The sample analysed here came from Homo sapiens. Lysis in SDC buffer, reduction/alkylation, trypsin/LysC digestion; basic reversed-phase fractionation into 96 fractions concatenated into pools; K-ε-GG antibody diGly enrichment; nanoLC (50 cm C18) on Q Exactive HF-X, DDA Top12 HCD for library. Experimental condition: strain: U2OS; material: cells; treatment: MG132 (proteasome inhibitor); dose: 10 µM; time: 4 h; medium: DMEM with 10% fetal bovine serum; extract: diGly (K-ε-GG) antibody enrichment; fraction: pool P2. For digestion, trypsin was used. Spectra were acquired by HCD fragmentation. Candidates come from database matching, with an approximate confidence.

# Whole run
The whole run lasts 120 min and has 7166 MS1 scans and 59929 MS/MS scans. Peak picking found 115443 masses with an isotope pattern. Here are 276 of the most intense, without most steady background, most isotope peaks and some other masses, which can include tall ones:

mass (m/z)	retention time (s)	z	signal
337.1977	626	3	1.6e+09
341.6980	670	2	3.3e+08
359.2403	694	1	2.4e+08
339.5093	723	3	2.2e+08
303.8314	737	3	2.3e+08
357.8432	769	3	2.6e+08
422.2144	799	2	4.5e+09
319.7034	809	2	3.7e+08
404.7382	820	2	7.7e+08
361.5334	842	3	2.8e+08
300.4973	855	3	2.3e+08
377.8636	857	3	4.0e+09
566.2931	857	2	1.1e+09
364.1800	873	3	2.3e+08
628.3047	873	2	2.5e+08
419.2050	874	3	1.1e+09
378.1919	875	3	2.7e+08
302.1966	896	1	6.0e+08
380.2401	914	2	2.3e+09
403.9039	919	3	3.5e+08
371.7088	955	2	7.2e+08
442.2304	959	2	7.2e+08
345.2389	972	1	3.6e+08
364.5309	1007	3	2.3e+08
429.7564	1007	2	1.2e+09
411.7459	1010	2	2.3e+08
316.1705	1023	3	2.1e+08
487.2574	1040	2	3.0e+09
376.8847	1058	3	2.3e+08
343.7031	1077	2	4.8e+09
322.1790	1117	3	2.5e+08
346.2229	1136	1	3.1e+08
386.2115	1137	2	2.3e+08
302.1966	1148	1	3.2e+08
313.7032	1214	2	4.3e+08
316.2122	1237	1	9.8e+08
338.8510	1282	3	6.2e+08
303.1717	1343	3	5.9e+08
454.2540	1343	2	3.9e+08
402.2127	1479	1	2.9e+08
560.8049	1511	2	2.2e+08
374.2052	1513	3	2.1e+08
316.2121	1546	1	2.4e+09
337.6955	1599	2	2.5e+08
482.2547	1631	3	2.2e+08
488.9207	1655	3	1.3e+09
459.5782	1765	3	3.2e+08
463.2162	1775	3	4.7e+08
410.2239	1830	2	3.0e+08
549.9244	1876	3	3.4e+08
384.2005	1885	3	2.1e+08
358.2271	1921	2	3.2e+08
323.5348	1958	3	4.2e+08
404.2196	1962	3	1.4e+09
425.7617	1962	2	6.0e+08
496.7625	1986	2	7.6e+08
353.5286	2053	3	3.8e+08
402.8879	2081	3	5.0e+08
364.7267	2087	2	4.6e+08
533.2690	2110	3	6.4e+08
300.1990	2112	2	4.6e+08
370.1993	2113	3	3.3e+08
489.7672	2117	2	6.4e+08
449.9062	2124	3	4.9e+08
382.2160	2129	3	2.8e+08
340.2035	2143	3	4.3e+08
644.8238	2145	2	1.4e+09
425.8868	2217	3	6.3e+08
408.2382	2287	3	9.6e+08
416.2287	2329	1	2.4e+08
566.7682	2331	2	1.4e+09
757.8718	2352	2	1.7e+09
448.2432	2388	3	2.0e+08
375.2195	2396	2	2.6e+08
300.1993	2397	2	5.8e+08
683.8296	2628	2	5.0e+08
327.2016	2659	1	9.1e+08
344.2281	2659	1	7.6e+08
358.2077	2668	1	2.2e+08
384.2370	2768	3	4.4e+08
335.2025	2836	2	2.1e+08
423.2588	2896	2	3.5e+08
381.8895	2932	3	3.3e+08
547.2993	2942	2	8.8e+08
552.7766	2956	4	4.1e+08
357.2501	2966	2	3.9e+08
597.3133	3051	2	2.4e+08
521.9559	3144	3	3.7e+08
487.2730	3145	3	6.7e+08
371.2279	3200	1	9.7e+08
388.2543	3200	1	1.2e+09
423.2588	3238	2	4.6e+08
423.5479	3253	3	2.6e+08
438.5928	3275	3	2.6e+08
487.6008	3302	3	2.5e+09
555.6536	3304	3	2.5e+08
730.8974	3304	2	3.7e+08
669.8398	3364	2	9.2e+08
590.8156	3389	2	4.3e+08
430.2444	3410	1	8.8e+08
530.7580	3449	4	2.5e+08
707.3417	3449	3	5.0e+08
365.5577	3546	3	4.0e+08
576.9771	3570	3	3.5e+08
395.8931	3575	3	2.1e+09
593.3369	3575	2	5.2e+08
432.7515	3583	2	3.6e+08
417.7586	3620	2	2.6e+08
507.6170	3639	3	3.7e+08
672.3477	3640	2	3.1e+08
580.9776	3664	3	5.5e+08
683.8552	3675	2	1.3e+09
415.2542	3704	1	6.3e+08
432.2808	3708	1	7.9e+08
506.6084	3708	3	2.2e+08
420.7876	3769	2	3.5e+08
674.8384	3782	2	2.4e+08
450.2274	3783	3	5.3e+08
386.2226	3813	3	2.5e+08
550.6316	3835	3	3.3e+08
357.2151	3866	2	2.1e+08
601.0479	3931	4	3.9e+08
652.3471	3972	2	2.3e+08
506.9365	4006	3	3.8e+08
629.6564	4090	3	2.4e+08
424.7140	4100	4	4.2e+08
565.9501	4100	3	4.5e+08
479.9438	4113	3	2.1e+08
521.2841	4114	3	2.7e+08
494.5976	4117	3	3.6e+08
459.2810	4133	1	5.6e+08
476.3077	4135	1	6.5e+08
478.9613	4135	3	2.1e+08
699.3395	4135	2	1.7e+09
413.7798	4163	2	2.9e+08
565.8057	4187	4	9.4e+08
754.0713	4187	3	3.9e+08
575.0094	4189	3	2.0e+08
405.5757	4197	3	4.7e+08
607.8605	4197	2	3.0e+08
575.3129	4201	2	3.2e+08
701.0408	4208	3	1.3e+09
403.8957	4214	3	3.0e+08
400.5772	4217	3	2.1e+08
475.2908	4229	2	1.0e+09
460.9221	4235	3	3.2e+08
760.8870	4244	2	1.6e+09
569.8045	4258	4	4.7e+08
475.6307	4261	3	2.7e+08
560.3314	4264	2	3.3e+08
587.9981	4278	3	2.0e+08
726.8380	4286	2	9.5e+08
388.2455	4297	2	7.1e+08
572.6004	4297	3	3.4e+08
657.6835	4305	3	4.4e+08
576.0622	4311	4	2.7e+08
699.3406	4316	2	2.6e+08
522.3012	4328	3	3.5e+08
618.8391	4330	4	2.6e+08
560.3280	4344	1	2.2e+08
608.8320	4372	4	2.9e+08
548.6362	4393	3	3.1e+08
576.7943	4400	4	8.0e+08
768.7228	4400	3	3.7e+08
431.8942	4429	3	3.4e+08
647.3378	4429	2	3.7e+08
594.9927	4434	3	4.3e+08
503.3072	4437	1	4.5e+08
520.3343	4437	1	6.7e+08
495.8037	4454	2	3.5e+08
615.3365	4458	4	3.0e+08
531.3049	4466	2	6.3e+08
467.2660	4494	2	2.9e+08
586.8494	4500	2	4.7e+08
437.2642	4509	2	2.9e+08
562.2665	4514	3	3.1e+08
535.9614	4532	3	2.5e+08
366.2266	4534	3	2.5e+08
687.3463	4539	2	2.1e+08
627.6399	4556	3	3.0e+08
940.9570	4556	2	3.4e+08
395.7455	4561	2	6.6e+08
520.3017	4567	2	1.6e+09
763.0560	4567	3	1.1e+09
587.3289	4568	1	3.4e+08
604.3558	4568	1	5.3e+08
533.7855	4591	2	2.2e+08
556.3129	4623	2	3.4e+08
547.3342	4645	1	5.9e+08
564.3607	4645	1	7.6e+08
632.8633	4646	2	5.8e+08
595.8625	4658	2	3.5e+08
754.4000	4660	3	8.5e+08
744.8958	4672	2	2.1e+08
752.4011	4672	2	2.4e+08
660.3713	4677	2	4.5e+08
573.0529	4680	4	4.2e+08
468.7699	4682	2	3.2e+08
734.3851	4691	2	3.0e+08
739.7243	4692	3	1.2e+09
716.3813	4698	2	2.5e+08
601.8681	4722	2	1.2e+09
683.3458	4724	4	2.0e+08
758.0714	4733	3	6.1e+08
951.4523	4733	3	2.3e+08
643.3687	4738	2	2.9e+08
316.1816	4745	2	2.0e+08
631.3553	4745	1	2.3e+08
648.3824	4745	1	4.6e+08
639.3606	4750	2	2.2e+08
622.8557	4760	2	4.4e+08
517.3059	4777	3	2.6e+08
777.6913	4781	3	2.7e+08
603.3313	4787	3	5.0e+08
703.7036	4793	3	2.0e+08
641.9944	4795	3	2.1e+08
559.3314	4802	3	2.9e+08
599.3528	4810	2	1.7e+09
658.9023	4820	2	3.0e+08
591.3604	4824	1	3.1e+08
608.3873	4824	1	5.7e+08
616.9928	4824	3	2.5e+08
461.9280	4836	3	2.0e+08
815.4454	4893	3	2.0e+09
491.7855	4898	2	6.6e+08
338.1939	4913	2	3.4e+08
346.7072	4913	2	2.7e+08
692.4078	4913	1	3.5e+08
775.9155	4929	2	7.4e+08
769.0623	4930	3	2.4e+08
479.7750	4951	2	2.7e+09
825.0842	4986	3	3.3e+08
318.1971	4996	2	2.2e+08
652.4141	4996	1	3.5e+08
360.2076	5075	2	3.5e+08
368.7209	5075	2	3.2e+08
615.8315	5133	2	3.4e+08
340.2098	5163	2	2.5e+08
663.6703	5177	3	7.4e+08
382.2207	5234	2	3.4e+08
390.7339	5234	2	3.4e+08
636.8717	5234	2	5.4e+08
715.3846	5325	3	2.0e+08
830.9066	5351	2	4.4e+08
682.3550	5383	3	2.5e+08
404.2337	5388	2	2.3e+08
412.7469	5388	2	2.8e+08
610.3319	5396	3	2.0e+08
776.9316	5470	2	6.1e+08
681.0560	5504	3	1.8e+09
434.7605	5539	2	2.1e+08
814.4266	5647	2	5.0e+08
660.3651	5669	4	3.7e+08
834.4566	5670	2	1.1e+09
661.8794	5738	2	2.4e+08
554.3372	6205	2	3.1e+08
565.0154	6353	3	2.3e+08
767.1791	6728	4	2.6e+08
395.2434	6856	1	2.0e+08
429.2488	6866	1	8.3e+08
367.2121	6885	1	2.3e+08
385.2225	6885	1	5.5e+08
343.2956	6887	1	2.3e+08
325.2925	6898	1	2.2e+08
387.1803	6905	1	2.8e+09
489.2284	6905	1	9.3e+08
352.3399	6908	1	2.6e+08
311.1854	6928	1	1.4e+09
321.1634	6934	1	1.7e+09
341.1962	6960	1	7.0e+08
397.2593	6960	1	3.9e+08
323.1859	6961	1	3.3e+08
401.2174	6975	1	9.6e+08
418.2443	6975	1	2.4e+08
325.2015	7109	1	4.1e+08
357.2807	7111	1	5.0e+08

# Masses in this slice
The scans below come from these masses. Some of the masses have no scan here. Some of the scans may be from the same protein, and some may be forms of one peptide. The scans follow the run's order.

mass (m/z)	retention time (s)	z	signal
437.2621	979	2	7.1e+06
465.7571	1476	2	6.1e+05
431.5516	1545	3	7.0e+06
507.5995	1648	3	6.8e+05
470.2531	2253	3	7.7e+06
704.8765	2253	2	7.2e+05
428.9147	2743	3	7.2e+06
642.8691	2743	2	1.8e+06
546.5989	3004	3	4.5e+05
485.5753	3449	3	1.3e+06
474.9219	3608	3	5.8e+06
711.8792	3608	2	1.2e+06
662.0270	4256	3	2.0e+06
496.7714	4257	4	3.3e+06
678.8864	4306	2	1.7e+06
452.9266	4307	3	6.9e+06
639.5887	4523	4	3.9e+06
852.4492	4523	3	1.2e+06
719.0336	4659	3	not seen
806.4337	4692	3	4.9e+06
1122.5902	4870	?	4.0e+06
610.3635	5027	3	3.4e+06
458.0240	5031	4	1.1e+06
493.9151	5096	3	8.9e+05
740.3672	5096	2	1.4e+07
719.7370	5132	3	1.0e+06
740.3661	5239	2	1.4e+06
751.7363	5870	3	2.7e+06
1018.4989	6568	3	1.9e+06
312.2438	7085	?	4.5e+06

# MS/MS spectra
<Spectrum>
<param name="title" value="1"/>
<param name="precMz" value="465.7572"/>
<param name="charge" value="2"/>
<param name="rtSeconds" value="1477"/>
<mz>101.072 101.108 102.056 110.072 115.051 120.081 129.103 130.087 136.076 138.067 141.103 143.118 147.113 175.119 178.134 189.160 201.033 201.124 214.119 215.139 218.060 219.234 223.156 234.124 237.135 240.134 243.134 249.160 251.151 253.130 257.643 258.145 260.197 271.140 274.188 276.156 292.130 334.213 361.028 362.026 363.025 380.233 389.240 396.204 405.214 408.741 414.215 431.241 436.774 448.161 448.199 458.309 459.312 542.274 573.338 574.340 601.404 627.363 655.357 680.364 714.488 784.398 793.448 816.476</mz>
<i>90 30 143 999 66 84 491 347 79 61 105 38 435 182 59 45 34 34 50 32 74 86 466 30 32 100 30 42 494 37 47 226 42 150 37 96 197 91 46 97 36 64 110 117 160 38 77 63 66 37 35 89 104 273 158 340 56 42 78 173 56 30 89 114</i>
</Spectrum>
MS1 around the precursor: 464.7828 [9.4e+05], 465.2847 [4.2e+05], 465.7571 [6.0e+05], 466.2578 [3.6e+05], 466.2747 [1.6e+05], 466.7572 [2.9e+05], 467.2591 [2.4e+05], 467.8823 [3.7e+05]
Leading candidate: HLYQIEK
Conf.: high, 99%
From: Phosphatidylinositol 4-phosphate 3-kinase C2 domain-containing subunit alpha (PIK3C2A, O00443)
Peak identities: [(101.072, "imm Q"), (101.108, "imm K"), (102.056, "imm E"), (110.072, "imm H"), (129.103, "y1-H2O"), (130.087, "y1-NH3"), (136.076, "imm Y"), (147.113, "y1"), (215.139, "internal IE-CO"), (223.156, "a2"), (243.134, "internal IE"), (251.151, "b2"), (258.145, "y2-H2O"), (276.156, "y2"), (292.130, "internal YQ"), (389.240, "y3"), (396.204, "b3-H2O"), (405.214, "internal LYQ"), (414.215, "b3"), (542.274, "b4"), (627.363, "a5"), (655.357, "b5"), (680.364, "y5"), (784.398, "b6"), (793.448, "y6")]

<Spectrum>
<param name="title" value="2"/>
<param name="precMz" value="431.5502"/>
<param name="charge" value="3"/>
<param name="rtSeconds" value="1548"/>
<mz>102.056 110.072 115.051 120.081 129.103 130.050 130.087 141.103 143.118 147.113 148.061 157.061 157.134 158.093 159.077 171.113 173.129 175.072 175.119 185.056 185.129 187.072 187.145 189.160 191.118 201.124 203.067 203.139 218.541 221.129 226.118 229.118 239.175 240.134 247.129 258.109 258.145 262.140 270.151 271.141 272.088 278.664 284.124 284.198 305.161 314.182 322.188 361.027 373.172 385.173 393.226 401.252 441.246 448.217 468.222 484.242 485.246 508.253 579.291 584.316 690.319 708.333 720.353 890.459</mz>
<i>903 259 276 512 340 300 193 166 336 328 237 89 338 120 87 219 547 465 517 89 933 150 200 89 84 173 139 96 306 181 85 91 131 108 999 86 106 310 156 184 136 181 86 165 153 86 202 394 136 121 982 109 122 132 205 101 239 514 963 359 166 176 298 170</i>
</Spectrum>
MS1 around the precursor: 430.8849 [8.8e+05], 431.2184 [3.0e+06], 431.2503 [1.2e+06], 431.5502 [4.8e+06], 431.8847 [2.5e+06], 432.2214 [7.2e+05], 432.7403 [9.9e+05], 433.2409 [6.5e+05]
Leading candidate: DSSLGLSK(+114.04)EDK
Conf.: fairly high, 90%
From: Phosphatidylinositol 4-phosphate 3-kinase C2 domain-containing subunit alpha (PIK3C2A, O00443)
Peak identities: [(102.056, "imm E"), (129.103, "y1-H2O"), (130.087, "y1-NH3"), (147.113, "y1"), (175.072, "a2"), (185.056, "b2-H2O"), (203.067, "b2"), (262.140, "y2"), (272.088, "b3-H2O"), (373.172, "y3-H2O"), (385.173, "b4-H2O"), (720.353, "y5"), (890.459, "y7")]

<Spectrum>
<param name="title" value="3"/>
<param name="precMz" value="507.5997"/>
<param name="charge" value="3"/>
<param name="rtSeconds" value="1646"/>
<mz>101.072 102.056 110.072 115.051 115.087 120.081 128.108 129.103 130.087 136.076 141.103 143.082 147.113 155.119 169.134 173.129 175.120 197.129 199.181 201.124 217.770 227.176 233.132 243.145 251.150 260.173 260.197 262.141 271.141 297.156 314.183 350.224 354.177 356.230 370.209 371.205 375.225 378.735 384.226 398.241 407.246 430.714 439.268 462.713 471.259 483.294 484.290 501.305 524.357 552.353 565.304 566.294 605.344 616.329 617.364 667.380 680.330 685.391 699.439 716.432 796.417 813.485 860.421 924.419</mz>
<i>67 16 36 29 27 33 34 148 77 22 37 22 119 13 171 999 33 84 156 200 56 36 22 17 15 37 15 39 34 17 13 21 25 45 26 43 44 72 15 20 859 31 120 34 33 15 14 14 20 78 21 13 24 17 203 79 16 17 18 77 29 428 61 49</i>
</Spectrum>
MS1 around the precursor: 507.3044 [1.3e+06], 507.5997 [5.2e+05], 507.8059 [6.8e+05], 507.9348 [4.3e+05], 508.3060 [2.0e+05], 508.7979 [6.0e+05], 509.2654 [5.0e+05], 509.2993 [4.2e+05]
Leading candidate: IIK(+114.04)QPM(+15.99)DM(+15.99)GTIK
Conf.: fairly high, 90%
From: Bromodomain-containing protein 2 (BRD2, P25440)
Peak identities: [(101.072, "imm Q"), (129.103, "y1-H2O"), (130.087, "y1-NH3"), (147.113, "y1"), (199.181, "a2"), (201.124, "y4-NH3²⁺"), (227.176, "b2"), (260.197, "y2"), (430.714, "y8-CH4SO²⁺"), (462.713, "y8²⁺"), (501.305, "y5-CH4SO"), (565.304, "y5"), (616.329, "y6-CH4SO"), (680.330, "y6"), (860.421, "y8-CH4SO"), (924.419, "y8")]

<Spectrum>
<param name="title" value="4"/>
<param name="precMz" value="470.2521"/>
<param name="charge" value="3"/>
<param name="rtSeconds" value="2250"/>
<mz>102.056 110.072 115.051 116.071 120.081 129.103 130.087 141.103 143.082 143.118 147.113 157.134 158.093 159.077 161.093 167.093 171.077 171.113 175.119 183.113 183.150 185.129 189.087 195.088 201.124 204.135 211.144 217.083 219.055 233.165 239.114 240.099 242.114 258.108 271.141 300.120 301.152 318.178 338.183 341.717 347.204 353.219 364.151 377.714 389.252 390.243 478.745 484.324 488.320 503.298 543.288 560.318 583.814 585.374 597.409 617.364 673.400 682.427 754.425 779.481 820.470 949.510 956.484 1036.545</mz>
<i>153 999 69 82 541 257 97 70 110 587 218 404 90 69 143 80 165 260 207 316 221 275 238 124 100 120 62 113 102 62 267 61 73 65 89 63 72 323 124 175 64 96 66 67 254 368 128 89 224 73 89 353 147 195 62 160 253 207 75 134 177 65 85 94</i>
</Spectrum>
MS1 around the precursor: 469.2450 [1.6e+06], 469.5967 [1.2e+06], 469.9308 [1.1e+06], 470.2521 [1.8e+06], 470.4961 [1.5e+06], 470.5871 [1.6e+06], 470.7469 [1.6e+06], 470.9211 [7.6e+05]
Leading candidate: IASTSEFLK(+114.04)NGK
Conf.: high, 99%
From: Phosphatidylinositol 4-phosphate 3-kinase C2 domain-containing subunit alpha (PIK3C2A, O00443)
Peak identities: [(102.056, "imm E"), (120.081, "imm F"), (129.103, "y1-H2O"), (130.087, "y1-NH3"), (147.113, "y1"), (157.134, "a2"), (185.129, "b2"), (204.135, "y2"), (301.152, "y3-NH3"), (318.178, "y3"), (364.151, "internal SEF"), (503.298, "internal FLK(+114.04)"), (543.288, "y4-NH3"), (560.318, "y4"), (673.400, "y5"), (820.470, "y6"), (949.510, "y7"), (1036.545, "y8")]

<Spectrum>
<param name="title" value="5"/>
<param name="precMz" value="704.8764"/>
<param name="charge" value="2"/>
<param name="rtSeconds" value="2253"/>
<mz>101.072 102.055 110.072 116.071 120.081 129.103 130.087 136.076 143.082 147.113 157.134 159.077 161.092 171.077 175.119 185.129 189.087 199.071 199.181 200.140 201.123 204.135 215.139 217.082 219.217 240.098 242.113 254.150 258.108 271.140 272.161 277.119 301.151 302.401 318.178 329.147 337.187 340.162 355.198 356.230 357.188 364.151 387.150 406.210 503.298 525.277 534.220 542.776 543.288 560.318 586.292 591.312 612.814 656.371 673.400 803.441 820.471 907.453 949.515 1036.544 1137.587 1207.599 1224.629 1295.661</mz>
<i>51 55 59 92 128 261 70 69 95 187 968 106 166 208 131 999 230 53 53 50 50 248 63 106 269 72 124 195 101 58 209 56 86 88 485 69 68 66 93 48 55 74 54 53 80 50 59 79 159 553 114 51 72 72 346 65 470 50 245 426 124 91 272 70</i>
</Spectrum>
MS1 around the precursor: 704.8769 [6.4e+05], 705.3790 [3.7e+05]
The same neutral mass as scan 4, in a different charge state and at about the same time. The peaks in common include scan 4's y1, y2, y3, y4, y5, y6, y7 and y8.
Leading candidate: IASTSEFLK(+114.04)NGK
Conf.: high, 99%
From: Phosphatidylinositol 4-phosphate 3-kinase C2 domain-containing subunit alpha (PIK3C2A, O00443)
Peak identities: [(102.055, "imm E"), (120.081, "imm F"), (129.103, "y1-H2O"), (130.087, "y1-NH3"), (147.113, "y1"), (157.134, "a2"), (159.077, "internal AS"), (161.092, "internal ST-CO"), (171.077, "internal ST-H2O"), (185.129, "b2"), (189.087, "internal ST"), (199.071, "internal SE-H2O"), (204.135, "y2"), (217.082, "internal SE"), (254.150, "b3-H2O"), (272.161, "b3"), (277.119, "internal EF"), (301.151, "y3-NH3"), (318.178, "y3"), (355.198, "b4-H2O"), (356.230, "internal LK(+114.04)"), (357.188, "internal K(+114.04)N"), (364.151, "internal SEF"), (503.298, "internal FLK(+114.04)"), (543.288, "y4-NH3"), (560.318, "y4"), (612.814, "y10²⁺"), (656.371, "y5-NH3"), (673.400, "y5"), (803.441, "y6-NH3"), (820.471, "y6"), (949.515, "y7"), (1036.544, "y8"), (1137.587, "y9"), (1207.599, "y10-NH3"), (1224.629, "y10"), (1295.661, "y11")]

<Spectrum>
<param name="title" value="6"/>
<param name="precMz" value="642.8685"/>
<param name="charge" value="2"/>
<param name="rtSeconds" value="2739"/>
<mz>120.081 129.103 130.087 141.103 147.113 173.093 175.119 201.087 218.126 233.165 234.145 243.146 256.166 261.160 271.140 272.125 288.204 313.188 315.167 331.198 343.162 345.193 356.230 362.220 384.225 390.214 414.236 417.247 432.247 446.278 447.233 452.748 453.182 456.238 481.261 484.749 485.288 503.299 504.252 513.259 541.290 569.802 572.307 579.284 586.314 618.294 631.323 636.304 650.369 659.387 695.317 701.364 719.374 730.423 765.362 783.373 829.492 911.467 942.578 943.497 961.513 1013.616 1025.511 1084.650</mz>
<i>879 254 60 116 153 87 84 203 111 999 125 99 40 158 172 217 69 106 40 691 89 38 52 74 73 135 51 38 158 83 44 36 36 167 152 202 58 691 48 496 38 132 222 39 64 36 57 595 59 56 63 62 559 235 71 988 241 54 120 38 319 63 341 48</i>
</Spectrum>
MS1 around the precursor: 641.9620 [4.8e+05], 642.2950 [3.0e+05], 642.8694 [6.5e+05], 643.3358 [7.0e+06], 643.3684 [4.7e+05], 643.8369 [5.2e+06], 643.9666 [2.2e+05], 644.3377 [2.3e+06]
Leading candidate: AEAALVAK(+114.04)ELR
Conf.: fairly high, 90%
From: CAP-Gly domain-containing linker protein 3 (CLIP3, Q96DZ5)
Peak identities: [(173.093, "a2"), (175.119, "y1"), (201.087, "b2"), (272.125, "b3"), (288.204, "y2"), (315.167, "a4"), (343.162, "b4"), (417.247, "y3"), (659.387, "y4"), (730.423, "y5"), (829.492, "y6"), (942.578, "y7"), (1013.616, "y8"), (1084.650, "y9")]

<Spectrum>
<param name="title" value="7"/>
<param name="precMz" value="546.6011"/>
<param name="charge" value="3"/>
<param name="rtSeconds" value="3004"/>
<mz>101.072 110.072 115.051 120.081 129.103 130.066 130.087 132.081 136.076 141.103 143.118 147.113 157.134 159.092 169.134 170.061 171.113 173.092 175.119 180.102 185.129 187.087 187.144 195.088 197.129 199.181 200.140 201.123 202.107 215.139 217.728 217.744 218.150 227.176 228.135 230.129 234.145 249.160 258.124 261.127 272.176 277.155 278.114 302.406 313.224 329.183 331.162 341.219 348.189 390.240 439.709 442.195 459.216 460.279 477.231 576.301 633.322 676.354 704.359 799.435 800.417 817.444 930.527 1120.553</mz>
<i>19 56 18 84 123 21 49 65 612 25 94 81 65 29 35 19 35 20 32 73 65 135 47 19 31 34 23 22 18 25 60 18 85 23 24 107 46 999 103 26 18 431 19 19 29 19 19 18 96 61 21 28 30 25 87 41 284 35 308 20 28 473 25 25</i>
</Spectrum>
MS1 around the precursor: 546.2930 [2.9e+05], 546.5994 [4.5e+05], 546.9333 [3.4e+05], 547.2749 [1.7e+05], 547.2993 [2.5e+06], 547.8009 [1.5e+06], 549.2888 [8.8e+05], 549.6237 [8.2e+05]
Leading candidate: AWLM(+15.99)SDK(+114.04)TDLEAK
Conf.: fairly high, 85%
From: Mannosyl-oligosaccharide 1,2-alpha-mannosidase IA (MAN1A1, P33908)
Peak identities: [(129.103, "y1-H2O"), (130.087, "y1-NH3"), (147.113, "y1"), (159.092, "imm W"), (200.140, "y2-H2O"), (201.123, "y2-NH3"), (218.150, "y2"), (230.129, "a2"), (258.124, "b2"), (329.183, "y3-H2O"), (460.279, "y4"), (676.354, "y6"), (1120.553, "y9")]

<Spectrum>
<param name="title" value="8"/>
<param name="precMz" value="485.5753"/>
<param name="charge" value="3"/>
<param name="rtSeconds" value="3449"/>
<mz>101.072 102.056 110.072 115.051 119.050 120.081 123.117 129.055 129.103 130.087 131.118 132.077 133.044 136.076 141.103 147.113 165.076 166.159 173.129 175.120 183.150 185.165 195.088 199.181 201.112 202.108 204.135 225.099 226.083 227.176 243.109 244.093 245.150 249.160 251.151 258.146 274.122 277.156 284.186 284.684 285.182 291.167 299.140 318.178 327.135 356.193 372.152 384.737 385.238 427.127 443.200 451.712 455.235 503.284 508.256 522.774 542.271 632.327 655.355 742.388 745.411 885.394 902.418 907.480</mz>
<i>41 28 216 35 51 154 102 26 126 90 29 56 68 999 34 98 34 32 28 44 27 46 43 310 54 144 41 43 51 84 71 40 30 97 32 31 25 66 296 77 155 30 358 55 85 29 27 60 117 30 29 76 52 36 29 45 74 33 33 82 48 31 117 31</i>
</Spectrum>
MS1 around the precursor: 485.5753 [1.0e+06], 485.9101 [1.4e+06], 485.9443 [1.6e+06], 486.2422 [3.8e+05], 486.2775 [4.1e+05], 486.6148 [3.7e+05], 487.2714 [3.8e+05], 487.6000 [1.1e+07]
Leading candidate: YYLIC(+57.02)SLSHNGK
Conf.: high, 99%
From: Phosphatidylinositol 4-phosphate 3-kinase C2 domain-containing subunit alpha (PIK3C2A, O00443)
Peak identities: [(110.072, "imm H"), (129.103, "y1-H2O"), (130.087, "y1-NH3"), (133.044, "imm C(cam)"), (136.076, "imm Y"), (147.113, "y1"), (199.181, "internal LI-CO"), (204.135, "y2"), (225.099, "internal SH"), (227.176, "internal LI"), (249.160, "internal YL-CO"), (274.122, "internal IC(+57.02)"), (277.156, "internal YL"), (299.140, "a2"), (318.178, "y3"), (327.135, "b2"), (443.200, "y8-NH3²⁺"), (451.712, "y8²⁺"), (455.235, "y4"), (508.256, "y9²⁺"), (542.271, "y5"), (655.355, "y6"), (742.388, "y7"), (885.394, "y8-NH3"), (902.418, "y8")]

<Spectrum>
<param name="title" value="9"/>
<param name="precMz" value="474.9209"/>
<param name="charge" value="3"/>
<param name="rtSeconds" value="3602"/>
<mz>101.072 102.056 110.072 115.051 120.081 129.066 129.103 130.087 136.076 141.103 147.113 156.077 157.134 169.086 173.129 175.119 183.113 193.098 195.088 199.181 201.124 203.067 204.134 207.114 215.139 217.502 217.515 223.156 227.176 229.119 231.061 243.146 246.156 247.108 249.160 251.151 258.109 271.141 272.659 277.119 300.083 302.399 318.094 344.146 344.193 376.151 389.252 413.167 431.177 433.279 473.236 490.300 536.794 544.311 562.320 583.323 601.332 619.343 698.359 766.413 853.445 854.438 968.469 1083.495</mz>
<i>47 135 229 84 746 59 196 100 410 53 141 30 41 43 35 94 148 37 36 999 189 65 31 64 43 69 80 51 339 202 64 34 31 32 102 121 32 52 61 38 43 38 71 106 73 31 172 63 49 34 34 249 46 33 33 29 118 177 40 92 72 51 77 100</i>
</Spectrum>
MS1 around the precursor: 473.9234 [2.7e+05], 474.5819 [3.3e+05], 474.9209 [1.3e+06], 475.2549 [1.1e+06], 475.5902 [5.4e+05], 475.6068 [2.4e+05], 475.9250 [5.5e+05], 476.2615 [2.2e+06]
Leading candidate: LLLDDSFETK(+114.04)K
Conf.: high, 99%
From: Phosphatidylinositol 4-phosphate 3-kinase C2 domain-containing subunit alpha (PIK3C2A, O00443)
Peak identities: [(102.056, "imm E"), (120.081, "imm F"), (129.103, "y1-H2O"), (130.087, "y1-NH3"), (147.113, "y1"), (199.181, "a2"), (201.124, "internal LD-CO"), (203.067, "internal DS"), (227.176, "b2"), (229.119, "internal LD"), (231.061, "internal DD"), (277.119, "internal FE"), (300.083, "internal DDS-H2O"), (318.094, "internal DDS"), (344.146, "internal LDD"), (344.193, "internal TK(+114.04)"), (389.252, "y2"), (431.177, "internal LDDS"), (473.236, "internal ETK(+114.04)"), (490.300, "y3"), (601.332, "y4-H2O"), (619.343, "y4"), (766.413, "y5"), (853.445, "y6"), (968.469, "y7"), (1083.495, "y8")]

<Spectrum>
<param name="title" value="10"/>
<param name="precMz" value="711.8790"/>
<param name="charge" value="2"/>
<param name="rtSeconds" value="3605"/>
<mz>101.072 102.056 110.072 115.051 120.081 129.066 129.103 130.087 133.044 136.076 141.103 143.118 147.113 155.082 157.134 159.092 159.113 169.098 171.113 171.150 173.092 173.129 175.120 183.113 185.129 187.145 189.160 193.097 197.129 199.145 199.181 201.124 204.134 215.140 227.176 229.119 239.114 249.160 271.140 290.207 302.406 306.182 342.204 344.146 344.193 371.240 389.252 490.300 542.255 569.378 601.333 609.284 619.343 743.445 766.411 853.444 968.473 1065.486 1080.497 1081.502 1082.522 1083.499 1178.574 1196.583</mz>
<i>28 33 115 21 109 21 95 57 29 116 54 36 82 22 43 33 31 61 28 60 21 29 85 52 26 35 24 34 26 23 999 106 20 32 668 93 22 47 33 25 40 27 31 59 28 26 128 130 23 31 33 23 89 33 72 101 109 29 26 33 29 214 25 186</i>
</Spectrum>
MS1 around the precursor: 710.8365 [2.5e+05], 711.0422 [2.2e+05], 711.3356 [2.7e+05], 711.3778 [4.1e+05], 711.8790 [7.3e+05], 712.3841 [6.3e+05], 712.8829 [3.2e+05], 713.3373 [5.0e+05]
The same neutral mass as scan 9, in a different charge state and at about the same time. The peaks in common include that scan's y1, y2, y3, y4, y5, y6, y7 and y8.
Leading candidate: LLLDDSFETK(+114.04)K
Conf.: high, 99%
From: Phosphatidylinositol 4-phosphate 3-kinase C2 domain-containing subunit alpha (PIK3C2A, O00443)
Peak identities: [(102.056, "imm E"), (120.081, "imm F"), (129.103, "y1-H2O"), (130.087, "y1-NH3"), (147.113, "y1"), (199.181, "a2"), (201.124, "internal LD-CO"), (227.176, "b2"), (229.119, "internal LD"), (342.204, "internal LLD"), (344.146, "internal LDD"), (344.193, "internal TK(+114.04)"), (371.240, "y2-H2O"), (389.252, "y2"), (490.300, "y3"), (542.255, "y8²⁺"), (601.333, "y4-H2O"), (619.343, "y4"), (766.411, "y5"), (853.444, "y6"), (968.473, "y7"), (1065.486, "y8-H2O"), (1083.499, "y8"), (1178.574, "y9-H2O"), (1196.583, "y9")]

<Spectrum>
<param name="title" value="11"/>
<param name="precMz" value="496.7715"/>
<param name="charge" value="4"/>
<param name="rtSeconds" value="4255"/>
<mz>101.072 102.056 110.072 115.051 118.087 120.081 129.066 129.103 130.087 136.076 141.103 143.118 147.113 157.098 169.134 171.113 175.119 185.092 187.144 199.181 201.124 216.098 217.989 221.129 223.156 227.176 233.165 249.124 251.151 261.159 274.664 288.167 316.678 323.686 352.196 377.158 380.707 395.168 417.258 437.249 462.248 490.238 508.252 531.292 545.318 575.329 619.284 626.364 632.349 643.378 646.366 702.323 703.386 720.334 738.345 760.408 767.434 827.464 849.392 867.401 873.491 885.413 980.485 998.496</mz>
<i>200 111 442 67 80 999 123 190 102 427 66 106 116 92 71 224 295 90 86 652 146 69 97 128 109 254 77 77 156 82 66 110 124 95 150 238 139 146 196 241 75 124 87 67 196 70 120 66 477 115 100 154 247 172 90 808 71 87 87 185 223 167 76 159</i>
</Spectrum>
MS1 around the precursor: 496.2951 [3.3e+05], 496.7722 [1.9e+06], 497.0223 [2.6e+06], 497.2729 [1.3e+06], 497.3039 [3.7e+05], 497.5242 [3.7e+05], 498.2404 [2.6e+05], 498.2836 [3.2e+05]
Leading candidate: EQHIETFLILGASQK(+114.04)R
Conf.: high, 99%
From: Adenylate cyclase type 6 (ADCY6, O43306)
Peak identities: [(101.072, "imm Q"), (102.056, "a1"), (110.072, "imm H"), (120.081, "imm F"), (129.066, "internal GA"), (143.118, "internal LG-CO"), (171.113, "internal LG"), (175.119, "y1"), (199.181, "internal LI-CO"), (216.098, "internal SQ"), (221.129, "internal TF-CO"), (223.156, "internal HI-CO"), (227.176, "internal LI"), (233.165, "internal FL-CO"), (249.124, "internal TF"), (251.151, "internal HI"), (261.159, "internal FL"), (316.678, "y4²⁺"), (352.196, "y5²⁺"), (377.158, "b3-H2O"), (380.707, "y6²⁺"), (395.168, "b3"), (417.258, "y2"), (437.249, "y7²⁺"), (490.238, "b4-H2O"), (508.252, "b4"), (545.318, "y3"), (619.284, "b5-H2O"), (632.349, "y4"), (703.386, "y5"), (720.334, "b6-H2O"), (738.345, "b6"), (760.408, "y6"), (867.401, "b7-H2O"), (873.491, "y7"), (885.413, "b7"), (980.485, "b8-H2O"), (998.496, "b8")]

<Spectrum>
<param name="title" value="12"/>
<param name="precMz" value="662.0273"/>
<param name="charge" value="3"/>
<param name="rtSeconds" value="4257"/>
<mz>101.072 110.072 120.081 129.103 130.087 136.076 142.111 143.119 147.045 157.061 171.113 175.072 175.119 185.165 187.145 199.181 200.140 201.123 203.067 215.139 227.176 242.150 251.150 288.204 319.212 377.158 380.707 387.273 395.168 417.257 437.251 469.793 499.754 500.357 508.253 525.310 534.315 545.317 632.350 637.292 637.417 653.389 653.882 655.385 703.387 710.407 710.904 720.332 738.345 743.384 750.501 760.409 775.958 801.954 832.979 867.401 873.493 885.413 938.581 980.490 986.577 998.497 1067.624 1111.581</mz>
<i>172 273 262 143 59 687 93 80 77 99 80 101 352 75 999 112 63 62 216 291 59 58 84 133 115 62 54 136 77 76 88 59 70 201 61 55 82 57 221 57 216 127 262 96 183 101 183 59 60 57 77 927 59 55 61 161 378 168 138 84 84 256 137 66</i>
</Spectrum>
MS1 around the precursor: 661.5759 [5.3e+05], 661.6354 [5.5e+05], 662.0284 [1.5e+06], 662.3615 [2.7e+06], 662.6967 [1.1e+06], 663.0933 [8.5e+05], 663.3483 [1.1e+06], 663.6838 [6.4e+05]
Same neutral mass as scan 11, at another charge and at about the same time. Recurring here: scan 11's y2, y3, y4, y5, y6, y6²⁺, y7 and y7²⁺.
Leading candidate: EQHIETFLILGASQK(+114.04)R
Conf.: high, 99%
From: Adenylate cyclase type 6 (ADCY6, O43306)
Peak identities: [(101.072, "imm Q"), (110.072, "imm H"), (120.081, "imm F"), (143.119, "internal LG-CO"), (171.113, "internal LG"), (175.119, "y1"), (199.181, "internal LI-CO"), (227.176, "internal LI"), (242.150, "internal LGA"), (251.150, "internal HI"), (377.158, "b3-H2O"), (380.707, "y6²⁺"), (395.168, "b3"), (417.257, "y2"), (437.251, "y7²⁺"), (499.754, "b8²⁺"), (508.253, "b4"), (545.317, "y3"), (632.350, "y4"), (637.292, "b5"), (703.387, "y5"), (720.332, "b6-H2O"), (738.345, "b6"), (743.384, "y6-NH3"), (760.409, "y6"), (867.401, "b7-H2O"), (873.493, "y7"), (885.413, "b7"), (980.490, "b8-H2O"), (986.577, "y8"), (998.497, "b8"), (1111.581, "b9")]

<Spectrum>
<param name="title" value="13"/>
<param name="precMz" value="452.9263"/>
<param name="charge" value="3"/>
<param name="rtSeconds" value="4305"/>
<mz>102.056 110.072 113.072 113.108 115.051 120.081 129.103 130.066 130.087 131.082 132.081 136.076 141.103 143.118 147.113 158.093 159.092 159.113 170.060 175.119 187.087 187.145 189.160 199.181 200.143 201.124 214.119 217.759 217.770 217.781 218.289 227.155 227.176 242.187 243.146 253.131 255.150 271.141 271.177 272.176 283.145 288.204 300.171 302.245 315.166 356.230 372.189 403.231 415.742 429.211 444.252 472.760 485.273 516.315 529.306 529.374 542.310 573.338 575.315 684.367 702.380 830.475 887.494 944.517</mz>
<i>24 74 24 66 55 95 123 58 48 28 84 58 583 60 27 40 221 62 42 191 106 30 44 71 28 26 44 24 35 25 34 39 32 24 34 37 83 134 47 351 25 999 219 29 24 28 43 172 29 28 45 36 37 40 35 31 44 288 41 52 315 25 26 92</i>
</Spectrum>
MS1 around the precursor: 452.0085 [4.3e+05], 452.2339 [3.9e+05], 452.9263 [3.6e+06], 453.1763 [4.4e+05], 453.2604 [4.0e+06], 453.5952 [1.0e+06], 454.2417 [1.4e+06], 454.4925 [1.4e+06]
Leading candidate: IWLK(+114.04)EGLDLR
Conf.: high, 98%
From: Phosphatidylinositol 4-phosphate 3-kinase C2 domain-containing subunit alpha (PIK3C2A, O00443)
Peak identities: [(102.056, "imm E"), (158.093, "y1-NH3"), (159.092, "imm W"), (175.119, "y1"), (271.177, "y2-NH3"), (272.176, "a2"), (288.204, "y2"), (300.171, "b2"), (356.230, "internal LK(+114.04)"), (372.189, "internal K(+114.04)E"), (403.231, "y3"), (429.211, "internal K(+114.04)EG"), (472.760, "y7²⁺"), (485.273, "internal LK(+114.04)E"), (516.315, "y4"), (529.306, "y8²⁺"), (542.310, "internal WLK(+114.04)"), (573.338, "y5"), (684.367, "y6-H2O"), (702.380, "y6"), (944.517, "y7")]

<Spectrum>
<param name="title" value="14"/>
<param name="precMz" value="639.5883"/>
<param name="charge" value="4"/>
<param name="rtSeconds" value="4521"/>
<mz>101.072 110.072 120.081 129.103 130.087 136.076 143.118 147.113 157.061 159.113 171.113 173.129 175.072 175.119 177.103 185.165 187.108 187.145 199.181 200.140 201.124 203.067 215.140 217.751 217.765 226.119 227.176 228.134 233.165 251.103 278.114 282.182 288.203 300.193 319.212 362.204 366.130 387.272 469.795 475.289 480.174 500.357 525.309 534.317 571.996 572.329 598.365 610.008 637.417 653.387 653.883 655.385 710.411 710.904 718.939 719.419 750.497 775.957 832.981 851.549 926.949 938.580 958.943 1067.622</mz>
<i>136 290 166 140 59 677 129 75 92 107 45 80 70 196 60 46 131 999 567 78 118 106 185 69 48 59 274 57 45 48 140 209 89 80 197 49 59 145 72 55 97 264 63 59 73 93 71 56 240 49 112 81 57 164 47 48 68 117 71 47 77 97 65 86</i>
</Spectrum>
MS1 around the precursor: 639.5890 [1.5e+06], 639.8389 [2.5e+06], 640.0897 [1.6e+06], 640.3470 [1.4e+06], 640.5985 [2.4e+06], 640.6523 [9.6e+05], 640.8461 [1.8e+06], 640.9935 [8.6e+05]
Leading candidate: LLLSVLPQHVAM(+15.99)EM(+15.99)K(+114.04)EDINTK
Conf.: fairly high, 90%
From: Adenylate cyclase type 6 (ADCY6, O43306)
Peak identities: [(101.072, "imm Q"), (110.072, "imm H"), (129.103, "y1-H2O"), (130.087, "y1-NH3"), (147.113, "y1"), (199.181, "a2"), (227.176, "b2"), (362.204, "y3"), (475.289, "y4"), (926.949, "y15-CH4SO²⁺"), (958.943, "y15²⁺")]

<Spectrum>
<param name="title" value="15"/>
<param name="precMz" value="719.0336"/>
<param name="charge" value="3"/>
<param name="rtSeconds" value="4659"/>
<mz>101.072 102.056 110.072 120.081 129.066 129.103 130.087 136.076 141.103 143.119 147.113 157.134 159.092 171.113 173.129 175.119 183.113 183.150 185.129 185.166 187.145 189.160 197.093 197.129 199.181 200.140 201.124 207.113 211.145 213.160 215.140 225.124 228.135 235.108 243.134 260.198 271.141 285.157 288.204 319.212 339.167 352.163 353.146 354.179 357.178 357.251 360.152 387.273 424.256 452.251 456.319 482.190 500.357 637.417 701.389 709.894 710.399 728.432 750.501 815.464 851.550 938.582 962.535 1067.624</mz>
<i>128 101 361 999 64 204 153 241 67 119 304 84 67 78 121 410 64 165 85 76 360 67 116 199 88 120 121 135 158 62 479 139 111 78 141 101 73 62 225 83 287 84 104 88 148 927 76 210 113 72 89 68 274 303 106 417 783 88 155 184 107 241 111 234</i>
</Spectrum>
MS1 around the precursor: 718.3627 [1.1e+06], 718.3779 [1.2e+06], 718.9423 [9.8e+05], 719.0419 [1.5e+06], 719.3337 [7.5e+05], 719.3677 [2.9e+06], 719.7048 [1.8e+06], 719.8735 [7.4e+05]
Leading candidate: ELNIK(+114.04)SC(+57.02)SFFSSNAVPLK
Conf.: high, 99%
From: Phosphatidylinositol 4-phosphate 3-kinase C2 domain-containing subunit alpha (PIK3C2A, O00443)
Peak identities: [(102.056, "a1"), (120.081, "imm F"), (129.103, "y1-H2O"), (130.087, "y1-NH3"), (147.113, "y1"), (215.140, "a2"), (225.124, "b2-H2O"), (243.134, "b2"), (260.198, "y2"), (285.157, "internal NAV"), (339.167, "b3-H2O"), (357.178, "b3"), (357.251, "y3"), (360.152, "internal SSNA"), (452.251, "b4-H2O"), (456.319, "y4"), (728.432, "y7"), (815.464, "y8"), (962.535, "y9")]

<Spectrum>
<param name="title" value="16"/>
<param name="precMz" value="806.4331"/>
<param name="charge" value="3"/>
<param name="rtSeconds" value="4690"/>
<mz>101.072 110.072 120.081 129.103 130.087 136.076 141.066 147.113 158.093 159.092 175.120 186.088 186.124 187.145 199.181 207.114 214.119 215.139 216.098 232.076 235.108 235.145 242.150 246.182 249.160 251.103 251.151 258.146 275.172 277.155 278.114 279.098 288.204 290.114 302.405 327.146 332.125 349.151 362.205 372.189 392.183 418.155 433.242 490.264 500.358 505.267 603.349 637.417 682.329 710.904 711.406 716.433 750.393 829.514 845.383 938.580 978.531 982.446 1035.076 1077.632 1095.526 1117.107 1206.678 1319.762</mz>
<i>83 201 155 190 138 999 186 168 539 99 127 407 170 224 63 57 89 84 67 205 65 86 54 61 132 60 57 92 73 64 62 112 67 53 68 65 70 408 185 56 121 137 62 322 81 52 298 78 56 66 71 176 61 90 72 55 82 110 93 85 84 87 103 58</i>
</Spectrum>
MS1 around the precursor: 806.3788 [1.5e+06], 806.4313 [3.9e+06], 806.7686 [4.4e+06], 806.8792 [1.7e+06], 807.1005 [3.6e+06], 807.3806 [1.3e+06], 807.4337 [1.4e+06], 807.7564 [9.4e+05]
Leading candidate: NAYLK(+114.04)EQHIETFLILGASQK
Conf.: high, 99%
From: Adenylate cyclase type 6 (ADCY6, O43306)
Peak identities: [(101.072, "imm Q"), (110.072, "imm H"), (120.081, "imm F"), (129.103, "y1-H2O"), (130.087, "y1-NH3"), (136.076, "imm Y"), (147.113, "y1"), (158.093, "a2"), (186.088, "b2"), (207.114, "internal AY-CO"), (216.098, "internal SQ"), (235.108, "internal AY"), (242.150, "internal LGA"), (249.160, "internal YL-CO"), (251.151, "internal HI"), (258.146, "y2-NH3"), (275.172, "y2"), (277.155, "internal YL"), (332.125, "b3-NH3"), (349.151, "b3"), (362.205, "y3"), (372.189, "internal K(+114.04)E"), (433.242, "y4"), (490.264, "y5"), (603.349, "y6"), (716.433, "y7"), (829.514, "y8"), (978.531, "y16²⁺"), (1035.076, "y17²⁺"), (1077.632, "y10"), (1206.678, "y11"), (1319.762, "y12")]

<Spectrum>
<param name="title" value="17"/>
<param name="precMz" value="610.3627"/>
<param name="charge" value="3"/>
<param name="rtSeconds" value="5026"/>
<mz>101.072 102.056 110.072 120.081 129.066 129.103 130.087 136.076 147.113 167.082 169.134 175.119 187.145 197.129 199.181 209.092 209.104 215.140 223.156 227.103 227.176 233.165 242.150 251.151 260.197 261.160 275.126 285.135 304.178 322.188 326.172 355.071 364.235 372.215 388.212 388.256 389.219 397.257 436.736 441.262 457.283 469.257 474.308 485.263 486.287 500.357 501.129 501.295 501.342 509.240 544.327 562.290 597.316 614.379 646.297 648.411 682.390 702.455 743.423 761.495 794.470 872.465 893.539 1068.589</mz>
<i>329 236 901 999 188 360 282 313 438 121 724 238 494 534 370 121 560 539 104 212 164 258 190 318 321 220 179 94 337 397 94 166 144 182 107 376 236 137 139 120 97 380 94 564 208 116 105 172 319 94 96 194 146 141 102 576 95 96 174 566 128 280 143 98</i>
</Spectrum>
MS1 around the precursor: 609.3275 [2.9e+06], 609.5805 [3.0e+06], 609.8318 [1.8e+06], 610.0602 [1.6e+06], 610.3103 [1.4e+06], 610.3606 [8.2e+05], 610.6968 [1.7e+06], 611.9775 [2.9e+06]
Leading candidate: ILHHLEEPVIFIGALK
Conf.: high, 99%
From: Fanconi anemia core complex-associated protein 100 (FAAP100, Q0VG06)
Peak identities: [(101.072, "internal GA-CO"), (102.056, "imm E"), (110.072, "imm H"), (120.081, "imm F"), (129.066, "internal GA"), (129.103, "y1-H2O"), (130.087, "y1-NH3"), (147.113, "y1"), (169.134, "internal PV-CO"), (197.129, "internal PV"), (199.181, "a2"), (209.092, "internal EP-H2O"), (227.103, "internal EP"), (227.176, "b2"), (233.165, "internal IF-CO"), (242.150, "internal IGA"), (251.151, "b4²⁺"), (260.197, "y2"), (261.160, "internal IF"), (275.126, "internal HH"), (326.172, "internal EPV"), (364.235, "b3"), (372.215, "b6²⁺"), (388.212, "internal LHH"), (388.256, "y4"), (389.219, "internal FIGA"), (436.736, "b7²⁺"), (457.283, "internal PVIF"), (485.263, "b8²⁺"), (501.295, "b4"), (501.342, "y5"), (509.240, "internal HLEE"), (614.379, "b5"), (648.411, "y6"), (743.423, "b6"), (761.495, "y7"), (872.465, "b7"), (1068.589, "b9")]

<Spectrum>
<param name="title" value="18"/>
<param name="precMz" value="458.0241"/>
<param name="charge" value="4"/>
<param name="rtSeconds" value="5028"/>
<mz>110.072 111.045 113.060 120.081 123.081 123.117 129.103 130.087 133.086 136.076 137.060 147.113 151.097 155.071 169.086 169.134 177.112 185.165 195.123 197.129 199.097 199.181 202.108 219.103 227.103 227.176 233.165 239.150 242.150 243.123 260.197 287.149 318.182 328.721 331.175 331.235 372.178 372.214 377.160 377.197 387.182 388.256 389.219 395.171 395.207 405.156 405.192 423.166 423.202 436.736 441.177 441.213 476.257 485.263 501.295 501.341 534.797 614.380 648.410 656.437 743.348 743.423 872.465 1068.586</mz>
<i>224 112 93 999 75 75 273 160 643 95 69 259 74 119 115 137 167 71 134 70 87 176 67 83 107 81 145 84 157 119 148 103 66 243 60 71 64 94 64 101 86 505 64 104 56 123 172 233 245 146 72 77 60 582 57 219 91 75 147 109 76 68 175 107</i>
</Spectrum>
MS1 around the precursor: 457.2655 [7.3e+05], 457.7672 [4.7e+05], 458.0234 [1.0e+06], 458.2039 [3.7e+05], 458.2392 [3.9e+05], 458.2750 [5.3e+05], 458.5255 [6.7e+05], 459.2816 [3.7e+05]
The same neutral mass as scan 17, in a different charge state and at about the same time. Recurring here: that scan's b7²⁺, b8²⁺, b9, y1, y2, y4, y5 and y6.
Leading candidate: ILHHLEEPVIFIGALK
Conf.: high, 99%
From: Fanconi anemia core complex-associated protein 100 (FAAP100, Q0VG06)
Peak identities: [(110.072, "imm H"), (120.081, "imm F"), (129.103, "y1-H2O"), (130.087, "y1-NH3"), (147.113, "y1"), (169.134, "internal PV-CO"), (197.129, "internal PV"), (199.181, "a2"), (227.103, "internal EP"), (227.176, "b2"), (242.150, "internal IGA"), (260.197, "y2"), (318.182, "internal FIG"), (331.235, "y3"), (372.178, "internal LEE"), (372.214, "b6²⁺"), (388.256, "y4"), (389.219, "internal FIGA"), (436.736, "b7²⁺"), (476.257, "b8-H2O²⁺"), (485.263, "b8²⁺"), (501.295, "b4"), (501.341, "y5"), (534.797, "b9²⁺"), (614.380, "b5"), (648.410, "y6"), (743.423, "b6"), (872.465, "b7"), (1068.586, "b9")]

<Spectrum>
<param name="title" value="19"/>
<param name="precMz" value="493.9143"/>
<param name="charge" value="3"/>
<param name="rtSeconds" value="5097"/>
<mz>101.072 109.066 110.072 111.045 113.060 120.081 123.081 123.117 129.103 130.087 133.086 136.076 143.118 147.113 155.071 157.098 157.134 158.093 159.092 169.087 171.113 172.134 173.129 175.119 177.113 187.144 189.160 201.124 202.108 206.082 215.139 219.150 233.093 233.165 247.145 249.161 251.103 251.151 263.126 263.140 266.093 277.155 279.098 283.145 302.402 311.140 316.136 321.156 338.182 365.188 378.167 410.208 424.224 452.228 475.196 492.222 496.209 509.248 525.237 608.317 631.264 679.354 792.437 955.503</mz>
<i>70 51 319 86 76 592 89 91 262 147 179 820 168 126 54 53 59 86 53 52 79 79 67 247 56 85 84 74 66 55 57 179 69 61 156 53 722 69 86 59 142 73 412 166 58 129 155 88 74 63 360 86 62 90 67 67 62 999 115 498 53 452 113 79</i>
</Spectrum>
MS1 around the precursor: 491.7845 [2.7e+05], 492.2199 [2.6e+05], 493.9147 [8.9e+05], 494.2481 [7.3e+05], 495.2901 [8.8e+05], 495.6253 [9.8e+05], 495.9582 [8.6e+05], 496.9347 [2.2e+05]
Leading candidate: DYVFYLAVGNYR
Conf.: high, 99%
From: Mitochondrial fission 1 protein (FIS1, Q9Y3D6)
Peak identities: [(120.081, "imm F"), (129.103, "internal VG-CO"), (136.076, "imm Y"), (143.118, "internal AV-CO"), (157.098, "internal VG"), (158.093, "y1-NH3"), (171.113, "internal AV"), (175.119, "y1"), (219.150, "internal VF-CO"), (247.145, "internal VF"), (249.161, "internal YL-CO"), (251.103, "a2"), (263.140, "internal YV"), (277.155, "internal YL"), (279.098, "b2"), (283.145, "internal FY-CO"), (311.140, "internal FY"), (321.156, "y2-NH3"), (338.182, "y2"), (378.167, "b3"), (410.208, "internal YVF"), (424.224, "internal FYL"), (452.228, "y3"), (492.222, "y4-NH3"), (509.248, "y4"), (525.237, "b4"), (608.317, "y5"), (679.354, "y6"), (792.437, "y7"), (955.503, "y8")]

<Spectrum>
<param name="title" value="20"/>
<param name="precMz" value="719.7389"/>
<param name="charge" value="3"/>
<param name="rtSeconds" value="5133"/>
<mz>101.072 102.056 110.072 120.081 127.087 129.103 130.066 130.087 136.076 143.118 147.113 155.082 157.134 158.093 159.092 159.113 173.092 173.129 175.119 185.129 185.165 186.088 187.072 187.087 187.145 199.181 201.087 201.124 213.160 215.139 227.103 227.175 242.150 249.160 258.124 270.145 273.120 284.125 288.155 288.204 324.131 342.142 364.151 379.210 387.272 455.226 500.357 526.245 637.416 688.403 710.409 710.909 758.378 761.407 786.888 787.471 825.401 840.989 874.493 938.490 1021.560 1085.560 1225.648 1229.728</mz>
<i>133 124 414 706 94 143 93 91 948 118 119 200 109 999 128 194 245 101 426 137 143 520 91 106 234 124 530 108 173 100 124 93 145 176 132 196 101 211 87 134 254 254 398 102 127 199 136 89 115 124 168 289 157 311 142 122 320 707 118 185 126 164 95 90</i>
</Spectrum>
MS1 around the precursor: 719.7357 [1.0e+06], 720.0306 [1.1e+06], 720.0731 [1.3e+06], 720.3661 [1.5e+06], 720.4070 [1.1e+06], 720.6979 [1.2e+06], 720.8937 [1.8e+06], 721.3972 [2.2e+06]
Leading candidate: AEYLPPSVASIK(+114.04)VSAELLR
Conf.: high, 99%
From: Fanconi anemia core complex-associated protein 100 (FAAP100, Q0VG06)
Peak identities: [(102.056, "imm E"), (136.076, "imm Y"), (158.093, "y1-NH3"), (173.092, "a2"), (175.119, "y1"), (201.087, "b2"), (288.204, "y2"), (364.151, "b3"), (688.403, "y6"), (758.378, "b7"), (787.471, "y7"), (840.989, "y15²⁺"), (1229.728, "y10")]

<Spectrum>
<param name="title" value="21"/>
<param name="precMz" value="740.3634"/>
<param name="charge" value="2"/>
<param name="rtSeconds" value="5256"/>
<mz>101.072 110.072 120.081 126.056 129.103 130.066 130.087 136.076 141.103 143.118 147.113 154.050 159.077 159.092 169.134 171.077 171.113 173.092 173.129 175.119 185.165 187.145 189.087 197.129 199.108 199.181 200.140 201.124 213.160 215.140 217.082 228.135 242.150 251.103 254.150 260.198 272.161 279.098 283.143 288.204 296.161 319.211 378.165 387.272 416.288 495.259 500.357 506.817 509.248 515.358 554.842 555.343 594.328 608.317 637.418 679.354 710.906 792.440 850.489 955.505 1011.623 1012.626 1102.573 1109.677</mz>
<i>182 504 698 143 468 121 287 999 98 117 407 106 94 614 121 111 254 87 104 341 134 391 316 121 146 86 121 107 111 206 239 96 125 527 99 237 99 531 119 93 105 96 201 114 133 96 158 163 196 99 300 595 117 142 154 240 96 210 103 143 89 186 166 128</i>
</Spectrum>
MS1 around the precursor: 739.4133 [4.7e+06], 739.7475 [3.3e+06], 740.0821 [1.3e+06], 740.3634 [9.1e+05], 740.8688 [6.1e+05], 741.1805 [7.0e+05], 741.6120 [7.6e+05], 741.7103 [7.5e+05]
The same neutral mass as scan 19, at another charge, but 3 min later. Recurring here: that scan's b2, b3, y1, y4, y5, y6, y7 and y8.
Leading candidate: DYVFYLAVGNYR
Conf.: fairly high, 90%
From: Mitochondrial fission 1 protein (FIS1, Q9Y3D6)
Peak identities: [(120.081, "imm F"), (136.076, "imm Y"), (175.119, "y1"), (228.135, "internal AVG"), (251.103, "a2"), (279.098, "b2"), (378.165, "b3"), (495.259, "internal FYLA"), (509.248, "y4"), (608.317, "y5"), (679.354, "y6"), (792.440, "y7"), (955.505, "y8"), (1102.573, "y9")]

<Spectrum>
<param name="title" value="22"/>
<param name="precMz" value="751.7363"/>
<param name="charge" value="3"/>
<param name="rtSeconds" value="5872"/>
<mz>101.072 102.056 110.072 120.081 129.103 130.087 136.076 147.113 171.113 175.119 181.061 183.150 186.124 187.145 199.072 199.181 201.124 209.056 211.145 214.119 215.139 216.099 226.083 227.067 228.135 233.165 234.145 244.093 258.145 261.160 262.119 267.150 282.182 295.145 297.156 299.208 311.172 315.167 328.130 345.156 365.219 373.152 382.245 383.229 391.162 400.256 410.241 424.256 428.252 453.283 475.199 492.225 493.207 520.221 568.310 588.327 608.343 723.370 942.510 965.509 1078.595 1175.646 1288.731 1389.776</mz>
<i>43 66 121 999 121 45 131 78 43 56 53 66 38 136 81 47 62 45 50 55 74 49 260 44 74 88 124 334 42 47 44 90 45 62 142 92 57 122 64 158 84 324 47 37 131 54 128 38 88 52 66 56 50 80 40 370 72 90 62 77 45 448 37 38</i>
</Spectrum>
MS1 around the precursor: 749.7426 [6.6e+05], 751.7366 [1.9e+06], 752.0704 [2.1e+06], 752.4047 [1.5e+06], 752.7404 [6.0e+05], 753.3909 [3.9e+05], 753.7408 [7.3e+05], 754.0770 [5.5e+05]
Leading candidate: ENFFLGGVTLPLK(+114.04)DFNLSK
Conf.: high, 99%
From: Phosphatidylinositol 4-phosphate 3-kinase C2 domain-containing subunit alpha (PIK3C2A, O00443)
Peak identities: [(102.056, "a1"), (120.081, "imm F"), (129.103, "y1-H2O"), (130.087, "y1-NH3"), (147.113, "y1"), (171.113, "internal LG"), (183.150, "internal LP-CO"), (187.145, "internal TL-CO"), (201.124, "internal VT"), (211.145, "internal LP"), (214.119, "internal GGV"), (215.139, "internal TL"), (216.099, "a2"), (226.083, "b2-H2O"), (227.067, "b2-NH3"), (228.135, "internal NL"), (233.165, "internal FL-CO"), (234.145, "y2"), (244.093, "b2"), (258.145, "internal GVT"), (261.160, "internal FL"), (262.119, "internal NF"), (267.150, "internal FF-CO"), (295.145, "internal FF"), (297.156, "internal NLS-H2O"), (315.167, "internal NLS"), (373.152, "b3-H2O"), (391.162, "b3"), (453.283, "internal PLK(+114.04)"), (520.221, "b4-H2O"), (568.310, "internal PLK(+114.04)D"), (588.327, "y9²⁺"), (608.343, "y5"), (723.370, "y6"), (965.509, "y7"), (1078.595, "y8"), (1175.646, "y9"), (1288.731, "y10"), (1389.776, "y11")]

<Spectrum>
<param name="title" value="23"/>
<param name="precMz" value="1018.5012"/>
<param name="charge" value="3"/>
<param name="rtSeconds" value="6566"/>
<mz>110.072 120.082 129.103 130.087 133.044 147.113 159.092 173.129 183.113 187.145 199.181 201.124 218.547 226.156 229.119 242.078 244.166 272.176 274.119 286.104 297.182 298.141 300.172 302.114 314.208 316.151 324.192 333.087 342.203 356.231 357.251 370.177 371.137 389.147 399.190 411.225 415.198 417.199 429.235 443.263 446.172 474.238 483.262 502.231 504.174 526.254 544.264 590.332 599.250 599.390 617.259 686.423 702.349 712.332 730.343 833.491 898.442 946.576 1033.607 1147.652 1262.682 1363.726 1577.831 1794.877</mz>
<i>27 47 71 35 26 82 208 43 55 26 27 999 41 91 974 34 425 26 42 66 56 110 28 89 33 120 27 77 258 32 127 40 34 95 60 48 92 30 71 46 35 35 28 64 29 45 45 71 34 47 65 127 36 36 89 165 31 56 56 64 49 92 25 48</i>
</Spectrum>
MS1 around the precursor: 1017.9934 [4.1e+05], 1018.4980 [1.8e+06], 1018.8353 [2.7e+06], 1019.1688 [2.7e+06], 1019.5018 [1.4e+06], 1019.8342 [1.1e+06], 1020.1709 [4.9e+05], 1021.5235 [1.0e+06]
Leading candidate: DLLSDWLDSTLGC(+57.02)DVTDNSIFSK(+114.04)LPK
Conf.: high, 99%
From: Cysteine--tRNA ligase, cytoplasmic (CARS1, P49589)
Peak identities: [(120.082, "imm F"), (129.103, "y1-H2O"), (130.087, "y1-NH3"), (133.044, "imm C(cam)"), (147.113, "y1"), (159.092, "imm W"), (201.124, "a2"), (226.156, "y2-H2O"), (229.119, "b2"), (244.166, "y2"), (272.176, "internal WL-CO"), (274.119, "internal DW-CO"), (298.141, "internal LSD-H2O"), (300.172, "internal WL"), (302.114, "internal DW"), (314.208, "a3"), (316.151, "internal LSD"), (324.192, "b3-H2O"), (333.087, "internal GC(+57.02)D"), (342.203, "b3"), (356.231, "internal K(+114.04)L"), (357.251, "y3"), (371.137, "internal SDW-H2O"), (389.147, "internal SDW"), (411.225, "b4-H2O"), (415.198, "internal DWL"), (417.199, "internal LDST"), (429.235, "b4"), (443.263, "internal SK(+114.04)L"), (446.172, "internal LGC(+57.02)D"), (502.231, "internal LSDW"), (526.254, "b5-H2O"), (544.264, "b5"), (590.332, "internal IFSK(+114.04)"), (599.390, "y4"), (686.423, "y5"), (702.349, "a6"), (712.332, "b6-H2O"), (730.343, "b6"), (833.491, "y6"), (946.576, "y7"), (1033.607, "y8"), (1147.652, "y9"), (1262.682, "y10"), (1363.726, "y11"), (1577.831, "y13"), (1794.877, "y15")]

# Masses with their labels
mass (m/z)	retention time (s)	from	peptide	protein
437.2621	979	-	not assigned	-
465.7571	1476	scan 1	HLYQIEK	PIK3C2A
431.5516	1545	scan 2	DSSLGLSK(+114.04)EDK	PIK3C2A
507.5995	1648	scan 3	IIK(+114.04)QPM(+15.99)DM(+15.99)GTIK	BRD2
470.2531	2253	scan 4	IASTSEFLK(+114.04)NGK	PIK3C2A
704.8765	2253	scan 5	IASTSEFLK(+114.04)NGK	PIK3C2A
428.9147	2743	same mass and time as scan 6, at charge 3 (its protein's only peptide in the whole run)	AEAALVAK(+114.04)ELR	CLIP3 (rests on one peptide)
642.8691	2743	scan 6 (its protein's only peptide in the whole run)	AEAALVAK(+114.04)ELR	CLIP3 (rests on one peptide)
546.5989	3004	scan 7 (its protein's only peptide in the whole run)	AWLM(+15.99)SDK(+114.04)TDLEAK	MAN1A1 (rests on one peptide)
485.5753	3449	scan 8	YYLIC(+57.02)SLSHNGK	PIK3C2A
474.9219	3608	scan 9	LLLDDSFETK(+114.04)K	PIK3C2A
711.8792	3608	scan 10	LLLDDSFETK(+114.04)K	PIK3C2A
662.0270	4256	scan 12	EQHIETFLILGASQK(+114.04)R	ADCY6
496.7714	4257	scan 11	EQHIETFLILGASQK(+114.04)R	ADCY6
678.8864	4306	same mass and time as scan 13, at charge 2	IWLK(+114.04)EGLDLR	PIK3C2A
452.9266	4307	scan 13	IWLK(+114.04)EGLDLR	PIK3C2A
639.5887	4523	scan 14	LLLSVLPQHVAM(+15.99)EM(+15.99)K(+114.04)EDINTK	ADCY6
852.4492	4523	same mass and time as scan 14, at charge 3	LLLSVLPQHVAM(+15.99)EM(+15.99)K(+114.04)EDINTK	ADCY6
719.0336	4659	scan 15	ELNIK(+114.04)SC(+57.02)SFFSSNAVPLK	PIK3C2A
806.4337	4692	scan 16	NAYLK(+114.04)EQHIETFLILGASQK	ADCY6
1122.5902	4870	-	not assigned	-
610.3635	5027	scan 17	ILHHLEEPVIFIGALK	FAAP100
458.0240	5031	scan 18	ILHHLEEPVIFIGALK	FAAP100
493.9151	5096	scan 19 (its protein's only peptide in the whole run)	DYVFYLAVGNYR	FIS1 (rests on one peptide)
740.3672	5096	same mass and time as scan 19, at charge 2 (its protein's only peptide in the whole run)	DYVFYLAVGNYR	FIS1 (rests on one peptide)
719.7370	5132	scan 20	AEYLPPSVASIK(+114.04)VSAELLR	FAAP100
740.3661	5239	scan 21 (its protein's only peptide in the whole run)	DYVFYLAVGNYR	FIS1 (rests on one peptide)
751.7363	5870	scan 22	ENFFLGGVTLPLK(+114.04)DFNLSK	PIK3C2A
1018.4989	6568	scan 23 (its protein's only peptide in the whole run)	DLLSDWLDSTLGC(+57.02)DVTDNSIFSK(+114.04)LPK	CARS1 (rests on one peptide)
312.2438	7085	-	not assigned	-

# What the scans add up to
- Scans 1, 2, 4, 5, 8, 9, 10, 13, 15 and 22: 8 peptides of Phosphatidylinositol 4-phosphate 3-kinase C2 domain-containing subunit alpha (PIK3C2A, O00443). These scans cover residues 103-113, 230-241, 533-539, 707-718, 882-892, 1103-1120, 1159-1168 and 1654-1672 of its 1686 residues.
- Scans 11, 12, 14 and 16: 3 peptides of Adenylate cyclase type 6 (ADCY6, O43306). These scans cover residues 341-361 and 539-559 of its 1168 residues.
- Scans 17, 18 and 20: 2 peptides of Fanconi anemia core complex-associated protein 100 (FAAP100, Q0VG06). These scans cover residues 274-289 and 698-716 of its 881 residues.